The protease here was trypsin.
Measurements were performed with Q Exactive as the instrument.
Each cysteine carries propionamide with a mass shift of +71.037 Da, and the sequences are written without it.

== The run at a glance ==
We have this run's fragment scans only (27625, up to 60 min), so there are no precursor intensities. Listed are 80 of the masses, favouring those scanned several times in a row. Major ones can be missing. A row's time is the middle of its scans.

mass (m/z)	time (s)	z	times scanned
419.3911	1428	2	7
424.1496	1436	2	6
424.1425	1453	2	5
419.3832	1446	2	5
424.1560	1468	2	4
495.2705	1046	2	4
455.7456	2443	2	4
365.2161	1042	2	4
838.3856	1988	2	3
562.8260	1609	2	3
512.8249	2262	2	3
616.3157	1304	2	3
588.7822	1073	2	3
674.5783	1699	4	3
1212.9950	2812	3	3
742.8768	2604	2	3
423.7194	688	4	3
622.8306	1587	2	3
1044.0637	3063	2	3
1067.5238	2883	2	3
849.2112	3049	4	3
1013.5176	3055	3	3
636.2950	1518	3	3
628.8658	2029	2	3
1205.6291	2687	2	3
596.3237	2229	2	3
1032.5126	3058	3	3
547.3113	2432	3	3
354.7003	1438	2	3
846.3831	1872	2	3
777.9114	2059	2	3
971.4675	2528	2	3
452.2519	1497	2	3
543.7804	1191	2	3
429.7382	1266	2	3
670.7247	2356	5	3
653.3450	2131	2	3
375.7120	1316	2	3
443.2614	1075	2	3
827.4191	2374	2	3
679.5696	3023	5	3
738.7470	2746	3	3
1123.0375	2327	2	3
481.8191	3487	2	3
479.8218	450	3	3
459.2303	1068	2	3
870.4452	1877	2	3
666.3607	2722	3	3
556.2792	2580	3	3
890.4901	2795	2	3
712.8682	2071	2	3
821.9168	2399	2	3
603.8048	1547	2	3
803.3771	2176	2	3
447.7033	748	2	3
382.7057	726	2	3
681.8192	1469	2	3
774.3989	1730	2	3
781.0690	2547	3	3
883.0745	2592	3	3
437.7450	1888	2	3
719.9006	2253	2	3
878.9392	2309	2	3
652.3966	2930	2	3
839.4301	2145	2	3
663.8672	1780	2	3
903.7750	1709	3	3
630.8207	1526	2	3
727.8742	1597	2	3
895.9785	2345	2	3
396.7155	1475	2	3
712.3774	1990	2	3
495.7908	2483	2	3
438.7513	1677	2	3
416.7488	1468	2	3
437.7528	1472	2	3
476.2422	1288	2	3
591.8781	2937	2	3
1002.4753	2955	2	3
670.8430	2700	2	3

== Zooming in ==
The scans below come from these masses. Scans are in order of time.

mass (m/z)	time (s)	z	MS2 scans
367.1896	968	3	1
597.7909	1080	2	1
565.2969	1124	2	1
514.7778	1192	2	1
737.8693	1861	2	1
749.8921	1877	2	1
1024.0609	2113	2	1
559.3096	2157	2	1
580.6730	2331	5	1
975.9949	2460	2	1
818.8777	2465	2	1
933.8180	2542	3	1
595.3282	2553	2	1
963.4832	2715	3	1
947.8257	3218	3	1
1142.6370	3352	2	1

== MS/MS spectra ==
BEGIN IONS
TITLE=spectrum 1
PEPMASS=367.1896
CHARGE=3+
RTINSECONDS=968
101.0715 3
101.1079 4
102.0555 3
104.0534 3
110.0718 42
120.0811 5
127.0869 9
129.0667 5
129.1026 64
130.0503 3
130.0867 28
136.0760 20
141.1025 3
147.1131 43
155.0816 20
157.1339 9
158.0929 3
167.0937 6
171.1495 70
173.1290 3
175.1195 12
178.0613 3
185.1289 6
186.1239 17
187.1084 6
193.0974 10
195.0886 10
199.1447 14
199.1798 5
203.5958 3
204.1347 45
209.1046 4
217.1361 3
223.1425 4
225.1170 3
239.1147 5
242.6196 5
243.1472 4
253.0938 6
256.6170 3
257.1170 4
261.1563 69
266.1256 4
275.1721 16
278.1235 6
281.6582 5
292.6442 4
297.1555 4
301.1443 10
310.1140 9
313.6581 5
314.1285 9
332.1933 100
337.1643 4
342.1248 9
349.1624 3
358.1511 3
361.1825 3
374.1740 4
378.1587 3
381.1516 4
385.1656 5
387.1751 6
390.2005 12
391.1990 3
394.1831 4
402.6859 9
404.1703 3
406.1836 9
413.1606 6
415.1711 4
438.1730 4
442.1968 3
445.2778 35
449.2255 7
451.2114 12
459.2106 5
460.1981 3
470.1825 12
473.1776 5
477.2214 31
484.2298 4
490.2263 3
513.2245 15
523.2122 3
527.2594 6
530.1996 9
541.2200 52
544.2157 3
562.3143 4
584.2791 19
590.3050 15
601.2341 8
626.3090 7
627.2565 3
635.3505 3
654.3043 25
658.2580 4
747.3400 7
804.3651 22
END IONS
Peak labels: 101.1079 = Imm-K | 110.0718 = Imm-H | 129.1026 = y1-H2O+ | 130.0867 = y1-NH3+ | 136.0760 = Imm-Y | 147.1131 = y1+ | 171.1495 = a2+ | 186.1239 = y2-H2O+ | 187.1084 = y2-NH3+ | 199.1447 = b2+ | 204.1347 = y2+ | 275.1721 = y3+ | 292.6442 = y6++ | 301.1443 = y9+++ | 310.1140 = internal-GHD | 358.1511 = internal-YGH | 361.1825 = precursor-H2O+++ | 374.1740 = y7++ | 381.1516 = internal-GHDA | 390.2005 = y4+ | 402.6859 = y8++ | 415.1711 = internal-GYGH | 451.2114 = y9++ | 473.1776 = internal-YGHD | 527.2594 = y5+ | 584.2791 = y6+ | 627.2565 = internal-PGYGHD | 747.3400 = y7+ | 804.3651 = y8+
Best match: VVPGYGHDAGK (prob. 99%)

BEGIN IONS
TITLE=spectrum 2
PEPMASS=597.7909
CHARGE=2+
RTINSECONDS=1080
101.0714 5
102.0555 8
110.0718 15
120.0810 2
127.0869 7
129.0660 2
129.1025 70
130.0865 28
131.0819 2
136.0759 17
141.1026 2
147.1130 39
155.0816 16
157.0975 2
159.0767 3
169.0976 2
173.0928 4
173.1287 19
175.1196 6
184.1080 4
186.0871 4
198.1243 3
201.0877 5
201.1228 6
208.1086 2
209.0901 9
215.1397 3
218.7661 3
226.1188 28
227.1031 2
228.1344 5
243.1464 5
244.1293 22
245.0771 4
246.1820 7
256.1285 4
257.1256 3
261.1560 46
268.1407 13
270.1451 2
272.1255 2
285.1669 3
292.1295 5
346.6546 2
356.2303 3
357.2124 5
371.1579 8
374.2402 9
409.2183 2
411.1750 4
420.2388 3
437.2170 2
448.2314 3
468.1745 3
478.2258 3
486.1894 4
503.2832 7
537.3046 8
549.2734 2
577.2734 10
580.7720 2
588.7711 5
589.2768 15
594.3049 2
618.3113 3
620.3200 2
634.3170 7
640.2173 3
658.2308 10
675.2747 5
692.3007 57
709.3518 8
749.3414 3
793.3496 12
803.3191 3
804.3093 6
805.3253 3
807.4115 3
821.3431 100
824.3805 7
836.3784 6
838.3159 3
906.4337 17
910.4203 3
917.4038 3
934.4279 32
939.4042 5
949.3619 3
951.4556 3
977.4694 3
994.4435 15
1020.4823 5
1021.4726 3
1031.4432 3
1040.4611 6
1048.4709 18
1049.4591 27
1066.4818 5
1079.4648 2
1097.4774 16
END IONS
Peak labels: 101.0714 = a2+ | 102.0555 = Imm-E | 129.0660 = b2+ | 129.1025 = y1-H2O+ | 130.0865 = y1-NH3+ | 136.0759 = Imm-Y | 147.1130 = y1+ | 228.1344 = internal-LN | 243.1464 = y2-H2O+ | 244.1293 = y2-NH3+ | 245.0771 = internal-ED | 261.1560 = y2+ | 268.1407 = b3-NH3+ | 285.1669 = b3+ | 356.2303 = y3-H2O+ | 357.2124 = y3-NH3+ | 374.2402 = y3+ | 411.1750 = b7++ | 420.2388 = a4+ | 448.2314 = b4+ | 577.2734 = b5+ | 589.2768 = precursor-NH3++ | 618.3113 = y5+ | 793.3496 = a7+ | 804.3093 = b7-NH3+ | 821.3431 = b7+ | 906.4337 = a8+ | 910.4203 = y7+ | 917.4038 = b8-NH3+ | 934.4279 = b8+ | 1020.4823 = a9+ | 1031.4432 = b9-NH3+ | 1048.4709 = b9+
Best match: AGRYEEDLNK (prob. 75%); or another sequence or form (prob. 25%)

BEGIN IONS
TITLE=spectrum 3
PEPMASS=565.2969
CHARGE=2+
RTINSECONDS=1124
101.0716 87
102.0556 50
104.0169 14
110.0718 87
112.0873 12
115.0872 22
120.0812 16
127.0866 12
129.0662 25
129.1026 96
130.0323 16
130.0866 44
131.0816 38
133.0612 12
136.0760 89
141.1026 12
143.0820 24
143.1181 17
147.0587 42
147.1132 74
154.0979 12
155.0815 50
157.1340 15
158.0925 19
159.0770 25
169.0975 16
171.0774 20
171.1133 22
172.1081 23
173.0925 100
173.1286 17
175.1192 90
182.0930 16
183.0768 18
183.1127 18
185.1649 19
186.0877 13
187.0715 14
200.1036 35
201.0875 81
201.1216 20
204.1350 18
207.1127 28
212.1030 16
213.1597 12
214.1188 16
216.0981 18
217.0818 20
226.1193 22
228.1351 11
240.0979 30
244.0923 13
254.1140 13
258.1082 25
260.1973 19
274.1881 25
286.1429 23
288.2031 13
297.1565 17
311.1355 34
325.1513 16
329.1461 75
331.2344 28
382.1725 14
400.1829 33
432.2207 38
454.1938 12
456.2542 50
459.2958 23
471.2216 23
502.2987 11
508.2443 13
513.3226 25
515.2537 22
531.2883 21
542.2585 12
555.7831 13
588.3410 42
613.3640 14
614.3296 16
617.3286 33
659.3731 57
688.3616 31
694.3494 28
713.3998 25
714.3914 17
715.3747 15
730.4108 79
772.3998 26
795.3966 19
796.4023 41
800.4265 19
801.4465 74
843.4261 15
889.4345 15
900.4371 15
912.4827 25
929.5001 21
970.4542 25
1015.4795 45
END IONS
Peak labels: 101.0716 = Imm-Q | 102.0556 = Imm-E | 129.1026 = y1-H2O+ | 130.0866 = y1-NH3+ | 147.1132 = y1+ | 173.0925 = a2+ | 183.0768 = b2-H2O+ | 201.0875 = b2+ | 214.1188 = internal-AAA | 260.1973 = y2+ | 311.1355 = b3-H2O+ | 329.1461 = b3+ | 331.2344 = y3+ | 382.1725 = b4-H2O+ | 400.1829 = b4+ | 454.1938 = b5-NH3+ | 456.2542 = y9-H2O++ | 459.2958 = y4+ | 471.2216 = b5+ | 542.2585 = b6+ | 588.3410 = y5+ | 659.3731 = y6+ | 730.4108 = y7+ | 801.4465 = y8+ | 912.4827 = y9-NH3+ | 929.5001 = y9+
Best match: AEQAAAEQALK (prob. 99%)

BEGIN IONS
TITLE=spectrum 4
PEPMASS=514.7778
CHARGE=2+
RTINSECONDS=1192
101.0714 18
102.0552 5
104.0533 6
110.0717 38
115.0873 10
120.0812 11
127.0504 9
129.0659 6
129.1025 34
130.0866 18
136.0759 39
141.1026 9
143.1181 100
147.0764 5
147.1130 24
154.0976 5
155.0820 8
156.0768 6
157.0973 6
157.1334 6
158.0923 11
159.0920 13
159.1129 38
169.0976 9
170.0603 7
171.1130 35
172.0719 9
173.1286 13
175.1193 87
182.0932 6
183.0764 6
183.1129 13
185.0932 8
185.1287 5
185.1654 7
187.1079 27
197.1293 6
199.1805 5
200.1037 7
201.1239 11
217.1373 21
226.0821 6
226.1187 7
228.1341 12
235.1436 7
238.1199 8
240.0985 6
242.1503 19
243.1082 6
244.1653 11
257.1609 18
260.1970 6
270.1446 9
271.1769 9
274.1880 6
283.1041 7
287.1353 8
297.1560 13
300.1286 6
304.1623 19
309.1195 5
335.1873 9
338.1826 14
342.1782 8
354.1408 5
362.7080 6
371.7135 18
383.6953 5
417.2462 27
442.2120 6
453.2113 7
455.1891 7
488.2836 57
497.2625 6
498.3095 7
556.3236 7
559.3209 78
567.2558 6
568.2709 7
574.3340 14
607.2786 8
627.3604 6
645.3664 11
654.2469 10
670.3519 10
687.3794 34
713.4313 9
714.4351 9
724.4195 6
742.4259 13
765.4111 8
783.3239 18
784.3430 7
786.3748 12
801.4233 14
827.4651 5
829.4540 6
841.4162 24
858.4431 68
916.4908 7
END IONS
Peak labels: 101.0714 = Imm-Q | 102.0552 = Imm-E | 143.1181 = a2+ | 157.1334 = internal-AI-CO | 158.0923 = y1-NH3+ | 171.1130 = b2+ | 172.0719 = internal-GN | 175.1193 = y1+ | 185.1287 = internal-AI | 200.1037 = internal-QA | 228.1341 = b3+ | 243.1082 = internal-NQ | 287.1353 = y2-NH3+ | 300.1286 = internal-GNQ | 304.1623 = y2+ | 335.1873 = y6-H2O++ | 342.1782 = b4+ | 417.2462 = y3+ | 453.2113 = b5-NH3+ | 488.2836 = y4+ | 559.3209 = y5+ | 670.3519 = y6-NH3+ | 687.3794 = y6+ | 801.4233 = y7+ | 841.4162 = y8-NH3+ | 858.4431 = y8+
Best match: GLGNQAAIER (prob. 99%)

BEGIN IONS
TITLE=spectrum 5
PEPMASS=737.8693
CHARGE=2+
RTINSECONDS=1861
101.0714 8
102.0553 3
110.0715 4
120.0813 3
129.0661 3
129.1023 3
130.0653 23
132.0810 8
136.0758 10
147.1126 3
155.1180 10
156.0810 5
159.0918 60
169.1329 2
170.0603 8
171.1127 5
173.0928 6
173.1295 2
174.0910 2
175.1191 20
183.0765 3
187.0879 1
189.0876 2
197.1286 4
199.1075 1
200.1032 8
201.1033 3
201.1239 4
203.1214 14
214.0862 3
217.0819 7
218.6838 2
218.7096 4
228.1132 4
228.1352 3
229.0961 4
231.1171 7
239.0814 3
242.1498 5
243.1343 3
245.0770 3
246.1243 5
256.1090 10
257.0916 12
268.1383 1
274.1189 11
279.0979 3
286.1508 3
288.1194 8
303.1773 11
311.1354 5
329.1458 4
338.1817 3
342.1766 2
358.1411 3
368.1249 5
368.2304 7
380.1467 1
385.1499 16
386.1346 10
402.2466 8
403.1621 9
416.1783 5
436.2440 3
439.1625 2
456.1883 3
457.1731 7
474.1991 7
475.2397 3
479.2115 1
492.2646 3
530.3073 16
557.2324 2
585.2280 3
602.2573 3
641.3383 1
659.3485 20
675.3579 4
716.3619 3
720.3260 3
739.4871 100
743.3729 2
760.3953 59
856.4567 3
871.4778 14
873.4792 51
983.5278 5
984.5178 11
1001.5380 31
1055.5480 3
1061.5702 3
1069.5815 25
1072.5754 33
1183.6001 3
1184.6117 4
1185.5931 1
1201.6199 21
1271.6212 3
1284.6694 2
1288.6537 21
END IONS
Peak labels: 101.0714 = Imm-Q | 102.0553 = Imm-E | 159.0918 = Imm-W | 175.1191 = y1+ | 189.0876 = internal-SE-CO | 200.1032 = internal-AQ | 217.0819 = internal-SE | 228.1352 = internal-QV | 242.1498 = internal-QL | 246.1243 = a2+ | 256.1090 = b2-H2O+ | 274.1189 = b2+ | 286.1508 = y2-NH3+ | 288.1194 = internal-SEA | 303.1773 = y2+ | 311.1354 = internal-EAQ-H2O | 329.1458 = internal-EAQ | 385.1499 = b3-H2O+ | 402.2466 = y3+ | 403.1621 = b3+ | 416.1783 = internal-SEAQ | 456.1883 = b4-H2O+ | 474.1991 = b4+ | 492.2646 = y8-H2O++ | 530.3073 = y4+ | 585.2280 = b5-NH3+ | 602.2573 = b5+ | 641.3383 = y5-H2O+ | 659.3485 = y5+ | 743.3729 = y6-NH3+ | 760.3953 = y6+ | 856.4567 = y7-NH3+ | 873.4792 = y7+ | 983.5278 = y8-H2O+ | 984.5178 = y8-NH3+ | 1001.5380 = y8+ | 1055.5480 = y9-NH3+ | 1072.5754 = y9+ | 1183.6001 = y10-H2O+ | 1184.6117 = y10-H2O+ isotope | 1201.6199 = y10+ | 1271.6212 = y11-NH3+ | 1288.6537 = y11+
Best match: WSEAQLTEQVQR (prob. 99%)

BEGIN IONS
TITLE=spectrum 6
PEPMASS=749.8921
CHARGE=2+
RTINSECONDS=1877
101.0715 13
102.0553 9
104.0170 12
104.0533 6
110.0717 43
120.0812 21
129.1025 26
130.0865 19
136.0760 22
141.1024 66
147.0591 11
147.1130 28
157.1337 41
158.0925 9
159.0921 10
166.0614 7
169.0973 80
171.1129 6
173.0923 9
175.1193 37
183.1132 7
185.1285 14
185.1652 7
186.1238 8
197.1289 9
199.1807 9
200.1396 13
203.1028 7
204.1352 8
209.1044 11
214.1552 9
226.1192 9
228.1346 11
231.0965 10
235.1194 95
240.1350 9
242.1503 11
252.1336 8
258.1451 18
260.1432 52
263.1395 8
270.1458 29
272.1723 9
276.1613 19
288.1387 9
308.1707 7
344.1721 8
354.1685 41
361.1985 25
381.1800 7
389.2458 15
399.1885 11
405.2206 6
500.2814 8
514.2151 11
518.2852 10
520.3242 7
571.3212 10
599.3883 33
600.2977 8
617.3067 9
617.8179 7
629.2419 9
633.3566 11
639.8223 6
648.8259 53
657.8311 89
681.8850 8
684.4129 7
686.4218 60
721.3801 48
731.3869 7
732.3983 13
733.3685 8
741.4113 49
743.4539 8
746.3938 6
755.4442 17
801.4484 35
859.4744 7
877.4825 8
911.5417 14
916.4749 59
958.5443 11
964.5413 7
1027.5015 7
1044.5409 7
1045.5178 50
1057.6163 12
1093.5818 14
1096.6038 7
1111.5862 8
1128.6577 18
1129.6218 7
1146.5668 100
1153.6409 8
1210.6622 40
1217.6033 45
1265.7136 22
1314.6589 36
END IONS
Peak labels: 102.0553 = Imm-E | 157.1337 = a2+ | 158.0925 = y1-NH3+ | 175.1193 = y1+ | 185.1285 = b2+ | 252.1336 = internal-PAT-H2O | 270.1458 = internal-PAT | 399.1885 = internal-PATE | 514.2151 = internal-PATED | 599.3883 = y5+ | 600.2977 = y11-H2O++ | 629.2419 = internal-PATEDD | 648.8259 = y12-H2O++ | 657.8311 = y12++ | 686.4218 = y6+ | 801.4484 = y7+ | 916.4749 = y8+ | 1027.5015 = y9-H2O+ | 1045.5178 = y9+ | 1146.5668 = y10+ | 1217.6033 = y11+ | 1314.6589 = y12+
Best match: AIPATEDDSPLLTR (prob. 80%); or AIPTAEDDSPLLTR (prob. 20%)
More than one peptide fits the precursor and some of the fragments.

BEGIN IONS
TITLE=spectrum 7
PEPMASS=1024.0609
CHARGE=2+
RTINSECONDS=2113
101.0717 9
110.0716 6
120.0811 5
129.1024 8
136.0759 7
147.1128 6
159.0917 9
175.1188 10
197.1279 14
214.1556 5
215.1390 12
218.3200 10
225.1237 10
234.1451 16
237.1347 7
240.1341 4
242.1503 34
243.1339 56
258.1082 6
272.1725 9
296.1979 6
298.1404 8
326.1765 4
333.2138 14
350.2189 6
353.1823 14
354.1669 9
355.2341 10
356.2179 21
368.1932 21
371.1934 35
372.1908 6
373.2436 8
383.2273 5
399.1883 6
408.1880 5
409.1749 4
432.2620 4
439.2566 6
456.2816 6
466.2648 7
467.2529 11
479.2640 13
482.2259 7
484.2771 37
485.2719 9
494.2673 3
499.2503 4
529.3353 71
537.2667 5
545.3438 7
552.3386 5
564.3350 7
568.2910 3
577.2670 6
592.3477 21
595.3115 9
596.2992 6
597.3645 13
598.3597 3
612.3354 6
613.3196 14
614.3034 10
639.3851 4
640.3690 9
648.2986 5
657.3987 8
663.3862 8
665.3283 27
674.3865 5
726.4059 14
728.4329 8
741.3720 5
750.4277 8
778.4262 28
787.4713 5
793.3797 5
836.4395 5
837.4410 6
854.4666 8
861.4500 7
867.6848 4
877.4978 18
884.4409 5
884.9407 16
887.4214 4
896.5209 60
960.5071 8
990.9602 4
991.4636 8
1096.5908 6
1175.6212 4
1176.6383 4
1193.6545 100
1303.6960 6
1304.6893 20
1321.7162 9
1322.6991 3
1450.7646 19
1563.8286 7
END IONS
Peak labels: 101.0717 = Imm-Q | 129.1024 = y1-H2O+ | 147.1128 = y1+ | 197.1279 = internal-PV | 214.1556 = internal-LQ-CO | 215.1390 = a2+ | 225.1237 = b2-H2O+ | 234.1451 = y2+ | 240.1341 = internal-PAA | 242.1503 = internal-LQ | 243.1339 = b2+ | 258.1082 = internal-EQ | 296.1979 = internal-PVV | 298.1404 = internal-PAE | 333.2138 = y3+ | 353.1823 = internal-ELQ-H2O | 355.2341 = internal-LQL | 356.2179 = b3+ | 368.1932 = internal-PAAQ | 371.1934 = internal-ELQ | 383.2273 = internal-PVVS | 456.2816 = a4+ | 466.2648 = b4-H2O+ | 467.2529 = b4-NH3+ | 484.2771 = b4+ | 499.2503 = internal-QLEQ | 529.3353 = y5+ | 537.2667 = internal-PAEPAA | 597.3645 = b5+ | 639.3851 = y6-H2O+ | 640.3690 = y6-NH3+ | 657.3987 = y6+ | 726.4059 = b6+ | 728.4329 = y7+ | 837.4410 = b7-NH3+ | 854.4666 = b7+ | 896.5209 = y9+ | 1096.5908 = y11+ | 1176.6383 = y12-NH3+ | 1193.6545 = y12+ | 1303.6960 = y13-H2O+ | 1304.6893 = y13-NH3+ | 1321.7162 = y13+ | 1450.7646 = y14+ | 1563.8286 = y15+
Best match: LELQLEQPAEPAAQPVVSK (prob. 99%)

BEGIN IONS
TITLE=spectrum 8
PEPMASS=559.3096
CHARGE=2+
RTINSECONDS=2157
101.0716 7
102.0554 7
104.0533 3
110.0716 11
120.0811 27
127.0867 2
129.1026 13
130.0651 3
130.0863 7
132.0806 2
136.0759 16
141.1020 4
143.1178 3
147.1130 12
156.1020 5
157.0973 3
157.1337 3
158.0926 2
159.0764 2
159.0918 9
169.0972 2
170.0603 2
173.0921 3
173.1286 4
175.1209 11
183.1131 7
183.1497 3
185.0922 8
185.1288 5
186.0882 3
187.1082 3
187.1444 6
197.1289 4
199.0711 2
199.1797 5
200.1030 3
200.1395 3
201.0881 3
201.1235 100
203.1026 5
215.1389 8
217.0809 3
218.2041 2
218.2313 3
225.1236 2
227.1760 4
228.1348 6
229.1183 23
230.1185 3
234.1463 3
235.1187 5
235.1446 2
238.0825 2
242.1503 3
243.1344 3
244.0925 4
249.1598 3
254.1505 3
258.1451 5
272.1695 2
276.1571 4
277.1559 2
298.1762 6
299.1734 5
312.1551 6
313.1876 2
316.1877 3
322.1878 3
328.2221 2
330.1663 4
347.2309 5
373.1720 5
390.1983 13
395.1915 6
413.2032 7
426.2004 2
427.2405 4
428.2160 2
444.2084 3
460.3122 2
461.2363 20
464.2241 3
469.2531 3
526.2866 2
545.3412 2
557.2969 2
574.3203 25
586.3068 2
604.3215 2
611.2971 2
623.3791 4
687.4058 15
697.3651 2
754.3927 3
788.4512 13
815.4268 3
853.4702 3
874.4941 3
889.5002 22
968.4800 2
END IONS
Peak labels: 102.0554 = Imm-E | 129.1026 = y1-H2O+ | 130.0863 = y1-NH3+ | 147.1130 = y1+ | 157.1337 = internal-LA-CO | 158.0926 = internal-AN-CO | 185.0922 = internal-TT-H2O | 185.1288 = internal-LA | 186.0882 = internal-AN | 187.1444 = internal-IT-CO | 197.1289 = internal-IT-H2O | 199.1797 = internal-IL-CO | 201.1235 = a2+ | 203.1026 = internal-TT | 215.1389 = internal-IT | 227.1760 = internal-IL | 229.1183 = b2+ | 244.0925 = internal-NE | 258.1451 = y2-H2O+ | 276.1571 = y2+ | 298.1762 = internal-ITT-H2O | 299.1734 = internal-LAN | 312.1551 = b3-H2O+ | 316.1877 = internal-ITT | 328.2221 = internal-TIL | 330.1663 = b3+ | 373.1720 = y3-NH3+ | 390.1983 = y3+ | 413.2032 = b4-H2O+ | 428.2160 = internal-LANE | 444.2084 = y4-NH3+ | 461.2363 = y4+ | 526.2866 = b5-H2O+ | 557.2969 = y5-NH3+ | 574.3203 = y5+ | 687.4058 = y6+ | 788.4512 = y7+ | 889.5002 = y8+
Best match: DITTILANEK (prob. 99%)

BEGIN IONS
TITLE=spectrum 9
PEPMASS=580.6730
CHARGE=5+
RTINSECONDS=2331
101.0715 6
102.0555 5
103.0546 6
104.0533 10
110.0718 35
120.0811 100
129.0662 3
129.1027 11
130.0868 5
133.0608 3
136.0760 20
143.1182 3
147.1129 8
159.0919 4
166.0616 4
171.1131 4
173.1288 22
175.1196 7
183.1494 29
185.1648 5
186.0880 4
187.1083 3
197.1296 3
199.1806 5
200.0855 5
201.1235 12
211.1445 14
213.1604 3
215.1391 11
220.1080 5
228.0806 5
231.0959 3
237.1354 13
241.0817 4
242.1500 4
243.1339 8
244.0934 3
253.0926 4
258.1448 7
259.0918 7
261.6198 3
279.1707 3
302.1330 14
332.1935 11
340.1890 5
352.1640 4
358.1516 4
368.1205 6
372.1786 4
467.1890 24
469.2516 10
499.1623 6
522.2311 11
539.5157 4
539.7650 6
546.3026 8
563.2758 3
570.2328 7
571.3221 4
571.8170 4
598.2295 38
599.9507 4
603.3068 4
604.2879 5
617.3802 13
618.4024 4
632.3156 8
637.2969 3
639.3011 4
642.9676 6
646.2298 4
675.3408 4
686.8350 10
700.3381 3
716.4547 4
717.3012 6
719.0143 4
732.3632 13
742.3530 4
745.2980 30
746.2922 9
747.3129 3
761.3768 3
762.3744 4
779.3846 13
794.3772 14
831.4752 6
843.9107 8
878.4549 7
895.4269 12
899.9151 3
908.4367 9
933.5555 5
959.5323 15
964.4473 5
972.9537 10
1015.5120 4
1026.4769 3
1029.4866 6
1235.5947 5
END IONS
Peak labels: 101.0715 = Imm-Q | 102.0555 = Imm-E | 104.0533 = Imm-M | 110.0718 = Imm-H | 120.0811 = Imm-F | 129.1027 = y1-H2O+ | 130.0868 = y1-NH3+ | 136.0760 = Imm-Y | 147.1129 = y1+ | 183.1494 = internal-PL-CO | 186.0880 = internal-GQ | 187.1083 = internal-VS | 211.1445 = internal-PL | 215.1391 = internal-LE-CO | 231.0959 = internal-EE-CO | 237.1354 = b2+ | 241.0817 = internal-EE-H2O | 243.1339 = internal-LE | 253.0926 = internal-HD | 258.1448 = y2-NH3+ | 259.0918 = internal-EE | 332.1935 = y3+ | 340.1890 = internal-PLE | 352.1640 = b3+ | 358.1516 = internal-HGY | 368.1205 = internal-HDD | 372.1786 = internal-LEE | 467.1890 = b4+ | 469.2516 = y4+ | 499.1623 = internal-HDDM | 570.2328 = a5+ | 598.2295 = b5+ | 632.3156 = y5+ | 686.8350 = y11++ | 717.3012 = a6+ | 719.0143 = y18+++ | 742.3530 = y12-NH3++ | 745.2980 = b6+ | 779.3846 = y6+ | 794.3772 = y13++ | 843.9107 = y14++ | 878.4549 = y7+ | 899.9151 = y15-NH3++ | 908.4367 = y15++ | 964.4473 = y16-NH3++ | 972.9537 = y16++ | 1015.5120 = y8+ | 1029.4866 = y17++ | 1235.5947 = y10+
Best match: VHDDMFPLEEVSQHGYHVFYHGQK (prob. 99%)

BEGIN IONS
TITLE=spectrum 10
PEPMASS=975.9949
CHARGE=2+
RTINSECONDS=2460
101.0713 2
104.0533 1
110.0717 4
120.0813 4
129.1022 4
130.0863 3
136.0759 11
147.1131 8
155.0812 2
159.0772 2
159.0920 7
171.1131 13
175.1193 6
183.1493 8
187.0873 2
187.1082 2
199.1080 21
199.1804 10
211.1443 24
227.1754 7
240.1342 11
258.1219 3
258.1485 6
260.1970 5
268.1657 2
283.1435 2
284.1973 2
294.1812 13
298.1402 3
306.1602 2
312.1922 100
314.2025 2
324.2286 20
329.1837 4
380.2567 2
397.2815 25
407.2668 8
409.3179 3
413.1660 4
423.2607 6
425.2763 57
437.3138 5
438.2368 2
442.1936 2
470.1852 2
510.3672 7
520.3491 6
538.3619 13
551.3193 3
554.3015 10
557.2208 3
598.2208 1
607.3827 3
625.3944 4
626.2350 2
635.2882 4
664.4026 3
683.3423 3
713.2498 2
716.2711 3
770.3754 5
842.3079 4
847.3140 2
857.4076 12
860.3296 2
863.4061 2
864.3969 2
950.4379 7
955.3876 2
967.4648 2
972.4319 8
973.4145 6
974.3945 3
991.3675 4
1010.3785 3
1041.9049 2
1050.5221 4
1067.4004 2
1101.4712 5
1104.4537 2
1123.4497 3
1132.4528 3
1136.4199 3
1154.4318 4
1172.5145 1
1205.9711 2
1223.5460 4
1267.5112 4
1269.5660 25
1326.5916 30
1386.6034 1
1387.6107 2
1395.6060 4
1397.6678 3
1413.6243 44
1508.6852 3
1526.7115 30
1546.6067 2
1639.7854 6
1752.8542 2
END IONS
Peak labels: 104.0533 = Imm-M | 129.1022 = y1-H2O+ | 130.0863 = y1-NH3+ | 136.0759 = Imm-Y | 147.1131 = y1+ | 155.0812 = internal-GP | 171.1131 = a2+ | 183.1493 = internal-PL-CO | 199.1080 = b2+ | 199.1804 = internal-LI-CO | 211.1443 = internal-PL | 227.1754 = internal-LI | 260.1970 = y2+ | 284.1973 = a3+ | 294.1812 = b3-H2O+ | 298.1402 = internal-PAE | 312.1922 = b3+ | 324.2286 = internal-PLI | 397.2815 = a4+ | 407.2668 = b4-H2O+ | 413.1660 = internal-PAED | 423.2607 = y3+ | 425.2763 = b4+ | 437.3138 = internal-PLII | 510.3672 = a5+ | 520.3491 = b5-H2O+ | 538.3619 = b5+ | 554.3015 = y4+ | 607.3827 = b6-H2O+ | 625.3944 = b6+ | 635.2882 = y11++ | 664.4026 = b7-H2O+ | 683.3423 = y5+ | 770.3754 = y6+ | 857.4076 = y7+ | 972.4319 = y8+ | 1101.4712 = y9+ | 1172.5145 = y10+ | 1269.5660 = y11+ | 1326.5916 = y12+ | 1395.6060 = y13-H2O+ | 1397.6678 = b14+ | 1413.6243 = y13+ | 1508.6852 = y14-H2O+ | 1526.7115 = y14+ | 1639.7854 = y15+
Best match: TPLIISGPAEDSSEMYIK (prob. 99%)

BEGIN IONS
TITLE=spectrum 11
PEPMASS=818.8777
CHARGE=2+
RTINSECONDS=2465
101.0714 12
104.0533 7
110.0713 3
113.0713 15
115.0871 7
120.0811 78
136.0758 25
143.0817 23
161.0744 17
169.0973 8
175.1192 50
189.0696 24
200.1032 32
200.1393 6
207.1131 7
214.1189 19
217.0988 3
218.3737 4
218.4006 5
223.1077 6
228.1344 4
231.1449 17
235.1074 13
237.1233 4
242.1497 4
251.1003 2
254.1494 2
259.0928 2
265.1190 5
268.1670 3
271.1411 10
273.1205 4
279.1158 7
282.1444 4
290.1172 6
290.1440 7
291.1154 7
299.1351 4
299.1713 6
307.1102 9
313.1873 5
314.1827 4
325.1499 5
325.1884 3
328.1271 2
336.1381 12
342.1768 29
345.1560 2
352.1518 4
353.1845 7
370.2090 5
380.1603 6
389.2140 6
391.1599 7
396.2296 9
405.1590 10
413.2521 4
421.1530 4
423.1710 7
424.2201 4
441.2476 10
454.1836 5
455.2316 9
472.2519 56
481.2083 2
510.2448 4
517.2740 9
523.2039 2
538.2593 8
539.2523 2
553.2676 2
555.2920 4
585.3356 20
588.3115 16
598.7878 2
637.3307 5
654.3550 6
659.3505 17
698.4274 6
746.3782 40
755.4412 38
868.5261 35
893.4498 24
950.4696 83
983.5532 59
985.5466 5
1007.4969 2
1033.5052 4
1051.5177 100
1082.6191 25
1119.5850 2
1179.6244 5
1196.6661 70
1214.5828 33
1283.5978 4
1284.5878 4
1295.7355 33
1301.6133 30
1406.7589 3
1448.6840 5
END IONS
Peak labels: 101.0714 = Imm-Q | 104.0533 = Imm-M | 115.0871 = internal-AA-CO | 120.0811 = Imm-F | 136.0758 = Imm-Y | 143.0817 = internal-AA | 161.0744 = a2+ | 175.1192 = y1+ | 189.0696 = b2+ | 200.1032 = internal-AQ | 200.1393 = internal-QV-CO | 207.1131 = internal-FS-CO | 217.0988 = internal-FS-H2O | 228.1344 = internal-QV | 235.1074 = internal-FS | 237.1233 = internal-YT-CO | 265.1190 = internal-YT | 271.1411 = internal-AAQ | 273.1205 = y2-NH3+ | 279.1158 = internal-MF | 290.1440 = y2+ | 299.1713 = internal-AQV | 336.1381 = b3+ | 352.1518 = internal-SYT | 370.2090 = internal-AAQV | 389.2140 = y3+ | 405.1590 = b4-H2O+ | 423.1710 = b4+ | 517.2740 = y4+ | 588.3115 = y5+ | 598.7878 = y11-H2O++ | 659.3505 = y6+ | 746.3782 = y7+ | 893.4498 = y8+ | 950.4696 = y9+ | 1033.5052 = y10-H2O+ | 1051.5177 = y10+ | 1214.5828 = y11+ | 1283.5978 = y12-H2O+ | 1284.5878 = y12-NH3+ | 1301.6133 = y12+ | 1448.6840 = y13+
Best match: GMFSYTGFSAAQVDR (prob. 99%)

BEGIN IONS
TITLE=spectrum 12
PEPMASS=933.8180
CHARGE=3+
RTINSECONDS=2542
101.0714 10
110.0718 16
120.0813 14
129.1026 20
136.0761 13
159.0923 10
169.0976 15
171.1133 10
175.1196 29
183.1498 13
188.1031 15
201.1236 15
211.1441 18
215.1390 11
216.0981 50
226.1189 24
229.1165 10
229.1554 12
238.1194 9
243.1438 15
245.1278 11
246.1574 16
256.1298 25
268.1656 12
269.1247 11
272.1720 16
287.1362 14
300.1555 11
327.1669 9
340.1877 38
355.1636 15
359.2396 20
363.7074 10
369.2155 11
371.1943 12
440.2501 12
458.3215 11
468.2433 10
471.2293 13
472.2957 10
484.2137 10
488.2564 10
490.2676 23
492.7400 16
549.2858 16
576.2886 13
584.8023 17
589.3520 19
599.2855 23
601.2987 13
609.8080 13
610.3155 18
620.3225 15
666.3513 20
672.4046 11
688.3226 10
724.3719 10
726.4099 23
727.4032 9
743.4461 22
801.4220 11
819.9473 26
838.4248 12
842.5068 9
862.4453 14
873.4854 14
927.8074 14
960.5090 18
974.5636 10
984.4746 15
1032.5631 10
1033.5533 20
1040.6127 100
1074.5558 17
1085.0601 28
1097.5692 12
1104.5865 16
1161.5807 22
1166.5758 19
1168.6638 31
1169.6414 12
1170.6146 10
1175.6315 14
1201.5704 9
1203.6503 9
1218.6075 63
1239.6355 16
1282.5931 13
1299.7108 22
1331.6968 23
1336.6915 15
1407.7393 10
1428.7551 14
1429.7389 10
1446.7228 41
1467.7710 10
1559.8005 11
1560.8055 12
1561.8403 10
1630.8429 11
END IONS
Peak labels: 101.0714 = Imm-Q | 110.0718 = Imm-H | 120.0813 = Imm-F | 171.1133 = internal-LG | 175.1196 = y1+ | 188.1031 = a2+ | 216.0981 = b2+ | 226.1189 = internal-PQ | 243.1438 = internal-NK | 246.1574 = y2+ | 269.1247 = b3-H2O+ | 287.1362 = b3+ | 300.1555 = internal-AID | 355.1636 = internal-PQE | 359.2396 = y3+ | 363.7074 = y6++ | 371.1943 = internal-QEI | 468.2433 = internal-PQEI | 484.2137 = b5-H2O+ | 492.7400 = b9++ | 549.2858 = b10++ | 576.2886 = b11-NH3++ | 584.8023 = b11++ | 589.3520 = y5+ | 601.2987 = y11-NH3++ | 609.8080 = y11++ | 610.3155 = y11++ isotope | 620.3225 = b12++ | 666.3513 = y12++ | 726.4099 = y6+ | 873.4854 = y7+ | 927.8074 = precursor-NH3+++ | 960.5090 = y8+ | 984.4746 = b9+ | 1074.5558 = y9+ | 1085.0601 = y20++ | 1097.5692 = b10+ | 1161.5807 = y10+ | 1201.5704 = y11-NH3+ | 1218.6075 = y11+ | 1239.6355 = b12+ | 1331.6968 = y12+ | 1446.7228 = y13+ | 1559.8005 = y14+ | 1560.8055 = y14+ isotope | 1630.8429 = y15+
Best match: NTATNKPQEIAAIDLGSNSFHMVIAR with an M+1 precursor (prob. 99%)

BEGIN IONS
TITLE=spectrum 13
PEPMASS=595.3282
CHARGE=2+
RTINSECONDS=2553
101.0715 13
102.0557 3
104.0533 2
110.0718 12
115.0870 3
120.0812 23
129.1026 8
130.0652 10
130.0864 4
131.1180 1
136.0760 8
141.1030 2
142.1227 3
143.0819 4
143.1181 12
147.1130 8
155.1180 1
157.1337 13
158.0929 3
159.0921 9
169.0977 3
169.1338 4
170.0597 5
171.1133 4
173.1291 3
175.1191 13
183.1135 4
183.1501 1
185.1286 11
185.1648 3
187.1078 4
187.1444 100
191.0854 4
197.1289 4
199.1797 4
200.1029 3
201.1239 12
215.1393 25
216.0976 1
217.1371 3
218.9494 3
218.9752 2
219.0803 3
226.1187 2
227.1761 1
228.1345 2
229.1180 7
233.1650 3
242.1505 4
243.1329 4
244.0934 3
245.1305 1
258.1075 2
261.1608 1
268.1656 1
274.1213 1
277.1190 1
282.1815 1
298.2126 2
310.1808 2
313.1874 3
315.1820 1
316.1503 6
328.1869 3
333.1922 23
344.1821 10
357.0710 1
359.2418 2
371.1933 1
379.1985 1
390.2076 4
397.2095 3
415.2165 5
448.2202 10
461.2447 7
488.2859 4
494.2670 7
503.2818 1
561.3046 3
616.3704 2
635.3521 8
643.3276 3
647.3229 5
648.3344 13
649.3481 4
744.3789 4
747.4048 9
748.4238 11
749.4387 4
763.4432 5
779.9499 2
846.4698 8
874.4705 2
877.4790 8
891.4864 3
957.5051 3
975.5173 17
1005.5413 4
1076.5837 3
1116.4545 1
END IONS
Peak labels: 101.0715 = Imm-Q | 102.0557 = Imm-E | 120.0812 = Imm-F | 157.1337 = a2+ | 158.0929 = y1-NH3+ | 175.1191 = y1+ | 185.1286 = b2+ | 313.1874 = b3+ | 359.2418 = y3+ | 488.2859 = y4+ | 494.2670 = y8-H2O++ | 503.2818 = y8++ | 635.3521 = y5+ | 748.4238 = y6+ | 877.4790 = y7+ | 1005.5413 = y8+ | 1076.5837 = y9+
Best match: LAQELFELAR (prob. 90%)

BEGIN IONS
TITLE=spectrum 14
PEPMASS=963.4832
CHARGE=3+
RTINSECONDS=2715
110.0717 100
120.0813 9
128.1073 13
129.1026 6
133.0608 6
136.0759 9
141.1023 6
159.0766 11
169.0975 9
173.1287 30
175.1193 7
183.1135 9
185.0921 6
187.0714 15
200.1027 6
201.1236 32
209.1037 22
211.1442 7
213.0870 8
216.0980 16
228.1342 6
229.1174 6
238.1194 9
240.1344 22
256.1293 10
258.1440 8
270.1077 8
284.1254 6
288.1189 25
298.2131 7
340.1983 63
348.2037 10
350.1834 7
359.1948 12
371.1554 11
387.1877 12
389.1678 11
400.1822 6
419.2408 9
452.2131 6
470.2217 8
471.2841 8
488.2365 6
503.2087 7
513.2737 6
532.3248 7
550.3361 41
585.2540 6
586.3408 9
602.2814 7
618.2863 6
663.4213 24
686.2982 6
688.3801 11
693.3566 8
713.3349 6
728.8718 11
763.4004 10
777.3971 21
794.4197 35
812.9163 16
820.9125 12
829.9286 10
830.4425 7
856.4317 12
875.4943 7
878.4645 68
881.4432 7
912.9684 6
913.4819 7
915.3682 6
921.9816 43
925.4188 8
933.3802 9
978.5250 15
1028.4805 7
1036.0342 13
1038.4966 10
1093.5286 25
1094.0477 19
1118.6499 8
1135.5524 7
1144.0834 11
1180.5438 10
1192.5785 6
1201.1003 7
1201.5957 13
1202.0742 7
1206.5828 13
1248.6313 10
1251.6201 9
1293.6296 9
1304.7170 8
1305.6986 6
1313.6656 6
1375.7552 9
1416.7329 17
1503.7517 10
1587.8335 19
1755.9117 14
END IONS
Peak labels: 110.0717 = Imm-H | 141.1023 = internal-PA-CO | 159.0766 = internal-TG | 169.0975 = internal-PA | 173.1287 = a2+ | 183.1135 = b2-H2O+ | 185.0921 = internal-SP | 187.0714 = internal-GE | 201.1236 = b2+ | 209.1037 = internal-HA | 211.1442 = internal-IP | 213.0870 = internal-PD | 216.0980 = internal-TN | 229.1174 = internal-DL | 238.1194 = internal-SPA-H2O | 240.1344 = b3-H2O+ | 256.1293 = internal-SPA | 258.1440 = b3+ | 270.1077 = internal-TGE-H2O | 284.1254 = internal-APD | 288.1189 = internal-TGE | 340.1983 = y3+ | 348.2037 = internal-PLH | 359.1948 = a4+ | 387.1877 = b4+ | 389.1678 = internal-TGET | 419.2408 = internal-PLHA | 452.2131 = internal-PAPDA | 470.2217 = b5-H2O+ | 488.2365 = b5+ | 550.3361 = y5+ | 585.2540 = b6-NH3+ | 602.2814 = b6+ | 663.4213 = y6+ | 686.2982 = b7-NH3+ | 688.3801 = y12++ | 713.3349 = internal-PDAWSR | 794.4197 = y14++ | 829.9286 = y15++ | 875.4943 = y8+ | 878.4645 = y16++ | 912.9684 = y17-H2O++ | 915.3682 = b9-H2O+ | 921.9816 = y17++ | 933.3802 = b9+ | 978.5250 = y18++ | 1036.0342 = y19++ | 1135.5524 = y21-NH3++ | 1144.0834 = y21++ | 1192.5785 = y22-NH3++ | 1201.1003 = y22++ | 1201.5957 = y22++ isotope | 1251.6201 = y23++ | 1304.7170 = y11+ | 1375.7552 = y12+ | 1587.8335 = y14+ | 1755.9117 = y16+
Best match: VTGETNTDDLSPAPDAWSRPDIPLHAL (prob. 90%)

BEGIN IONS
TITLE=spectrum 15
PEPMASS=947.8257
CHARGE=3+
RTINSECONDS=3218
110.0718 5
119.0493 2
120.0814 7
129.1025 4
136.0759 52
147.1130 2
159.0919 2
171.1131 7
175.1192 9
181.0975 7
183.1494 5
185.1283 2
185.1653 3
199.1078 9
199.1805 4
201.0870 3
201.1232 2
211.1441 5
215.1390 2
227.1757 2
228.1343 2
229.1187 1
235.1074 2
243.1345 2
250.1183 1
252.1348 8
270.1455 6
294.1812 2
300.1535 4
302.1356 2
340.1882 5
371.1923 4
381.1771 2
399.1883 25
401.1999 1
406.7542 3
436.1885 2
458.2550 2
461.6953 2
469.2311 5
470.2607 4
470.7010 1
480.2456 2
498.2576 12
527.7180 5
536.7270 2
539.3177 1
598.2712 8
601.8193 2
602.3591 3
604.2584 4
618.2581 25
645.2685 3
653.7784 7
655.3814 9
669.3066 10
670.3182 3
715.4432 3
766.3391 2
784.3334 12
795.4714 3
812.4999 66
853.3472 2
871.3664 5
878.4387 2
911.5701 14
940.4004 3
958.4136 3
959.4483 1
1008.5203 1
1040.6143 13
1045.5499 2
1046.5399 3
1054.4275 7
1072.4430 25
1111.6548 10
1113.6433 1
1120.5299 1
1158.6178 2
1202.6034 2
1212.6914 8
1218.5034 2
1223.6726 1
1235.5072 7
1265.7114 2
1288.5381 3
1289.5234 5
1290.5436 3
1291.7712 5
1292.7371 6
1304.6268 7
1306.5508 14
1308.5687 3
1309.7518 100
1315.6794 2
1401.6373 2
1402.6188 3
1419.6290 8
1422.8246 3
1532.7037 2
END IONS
Peak labels: 136.0759 = Imm-Y | 171.1131 = internal-PT-CO | 175.1192 = y1+ | 181.0975 = internal-PT-H2O | 183.1494 = a2+ | 185.1283 = internal-AL | 199.1078 = internal-PT | 199.1805 = internal-LI-CO | 201.0870 = internal-EA | 201.1232 = internal-EV-CO | 211.1441 = b2+ | 215.1390 = internal-LT | 227.1757 = internal-LI | 228.1343 = internal-NL | 229.1187 = internal-EV | 235.1074 = internal-YA | 243.1345 = internal-LE | 252.1348 = internal-PTA-H2O | 270.1455 = internal-PTA | 300.1535 = internal-AEV | 302.1356 = internal-TAE | 340.1882 = b3+ | 399.1883 = internal-PTAE | 406.7542 = y7++ | 469.2311 = b4+ | 498.2576 = internal-PTAEV | 539.3177 = internal-PLTNL | 598.2712 = b5+ | 602.3591 = y5+ | 655.3814 = y12++ | 669.3066 = b6+ | 715.4432 = y6+ | 766.3391 = b7-H2O+ | 784.3334 = b7+ | 795.4714 = y7-NH3+ | 812.4999 = y7+ | 853.3472 = b8-H2O+ | 871.3664 = b8+ | 911.5701 = y8+ | 940.4004 = b9-H2O+ | 958.4136 = b9+ | 1040.6143 = y9+ | 1054.4275 = b10-H2O+ | 1072.4430 = b10+ | 1111.6548 = y10+ | 1212.6914 = y11+ | 1218.5034 = b11-NH3+ | 1235.5072 = b11+ | 1288.5381 = b12-H2O+ | 1289.5234 = b12-NH3+ | 1292.7371 = y12-NH3+ | 1306.5508 = b12+ | 1309.7518 = y12+ | 1401.6373 = b13-H2O+ | 1402.6188 = b13-NH3+ | 1419.6290 = b13+ | 1422.8246 = y13+ | 1532.7037 = b14+
Best match: PLEEEADSSNYALIPTAEVPLTNLVR (prob. 99%)

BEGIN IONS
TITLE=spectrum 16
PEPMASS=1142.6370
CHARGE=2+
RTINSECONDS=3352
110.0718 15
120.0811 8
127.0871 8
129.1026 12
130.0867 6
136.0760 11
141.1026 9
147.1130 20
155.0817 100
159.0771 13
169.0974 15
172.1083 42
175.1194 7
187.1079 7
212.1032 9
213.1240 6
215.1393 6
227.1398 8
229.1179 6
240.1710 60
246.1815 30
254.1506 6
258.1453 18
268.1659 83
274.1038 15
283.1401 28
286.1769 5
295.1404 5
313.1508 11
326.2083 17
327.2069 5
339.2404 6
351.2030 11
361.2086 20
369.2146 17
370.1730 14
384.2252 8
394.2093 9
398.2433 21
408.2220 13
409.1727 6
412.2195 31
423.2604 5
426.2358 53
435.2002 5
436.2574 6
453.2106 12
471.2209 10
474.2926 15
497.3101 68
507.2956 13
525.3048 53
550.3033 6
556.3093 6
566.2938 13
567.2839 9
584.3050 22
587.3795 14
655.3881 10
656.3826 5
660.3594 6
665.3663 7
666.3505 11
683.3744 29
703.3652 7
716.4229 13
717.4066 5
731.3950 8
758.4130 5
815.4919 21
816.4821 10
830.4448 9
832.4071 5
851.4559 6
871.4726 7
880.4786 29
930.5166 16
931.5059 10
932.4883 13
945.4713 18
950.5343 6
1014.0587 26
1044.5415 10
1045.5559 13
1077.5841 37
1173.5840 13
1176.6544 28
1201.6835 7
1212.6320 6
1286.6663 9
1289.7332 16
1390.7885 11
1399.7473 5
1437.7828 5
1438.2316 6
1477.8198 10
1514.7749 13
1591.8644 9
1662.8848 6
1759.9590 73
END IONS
Peak labels: 120.0811 = Imm-F | 129.1026 = y1-H2O+ | 130.0867 = y1-NH3+ | 147.1130 = y1+ | 159.0771 = b2+ | 246.1815 = y2+ | 254.1506 = internal-GVP | 258.1453 = b3+ | 268.1659 = internal-PGI | 283.1401 = internal-PAN | 361.2086 = y3+ | 370.1730 = internal-PANS | 384.2252 = a5+ | 394.2093 = b5-H2O+ | 412.2195 = b5+ | 436.2574 = internal-PGIPA | 471.2209 = internal-PANST | 474.2926 = y4+ | 497.3101 = a6+ | 507.2956 = b6-H2O+ | 525.3048 = b6+ | 550.3033 = internal-PGIPAN | 584.3050 = internal-PANSTL | 587.3795 = y5+ | 716.4229 = y6+ | 815.4919 = y7+ | 871.4726 = y16-H2O++ | 880.4786 = y16++ | 930.5166 = y8+ | 1014.0587 = y19++ | 1077.5841 = y9+ | 1176.6544 = y10+ | 1289.7332 = y11+ | 1390.7885 = y12+ | 1477.8198 = y13+ | 1591.8644 = y14+ | 1662.8848 = y15+ | 1759.9590 = y16+
Best match: TGVPGIPANSTLVFDVELLDVK (prob. 90%)

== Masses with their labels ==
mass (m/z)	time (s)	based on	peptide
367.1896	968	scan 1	VVPGYGHDAGK
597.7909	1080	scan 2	AGRYEEDLNK (uncertain)
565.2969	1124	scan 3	AEQAAAEQALK
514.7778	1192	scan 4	GLGNQAAIER
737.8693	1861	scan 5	WSEAQLTEQVQR
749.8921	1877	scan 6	AIPATEDDSPLLTR (uncertain)
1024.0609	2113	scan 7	LELQLEQPAEPAAQPVVSK
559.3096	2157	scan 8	DITTILANEK
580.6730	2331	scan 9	VHDDMFPLEEVSQHGYHVFYHGQK
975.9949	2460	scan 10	TPLIISGPAEDSSEMYIK
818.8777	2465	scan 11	GMFSYTGFSAAQVDR
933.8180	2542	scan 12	NTATNKPQEIAAIDLGSNSFHMVIAR with an M+1 precursor
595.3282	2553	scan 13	LAQELFELAR
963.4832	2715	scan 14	VTGETNTDDLSPAPDAWSRPDIPLHAL
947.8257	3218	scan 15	PLEEEADSSNYALIPTAEVPLTNLVR
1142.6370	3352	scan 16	TGVPGIPANSTLVFDVELLDVK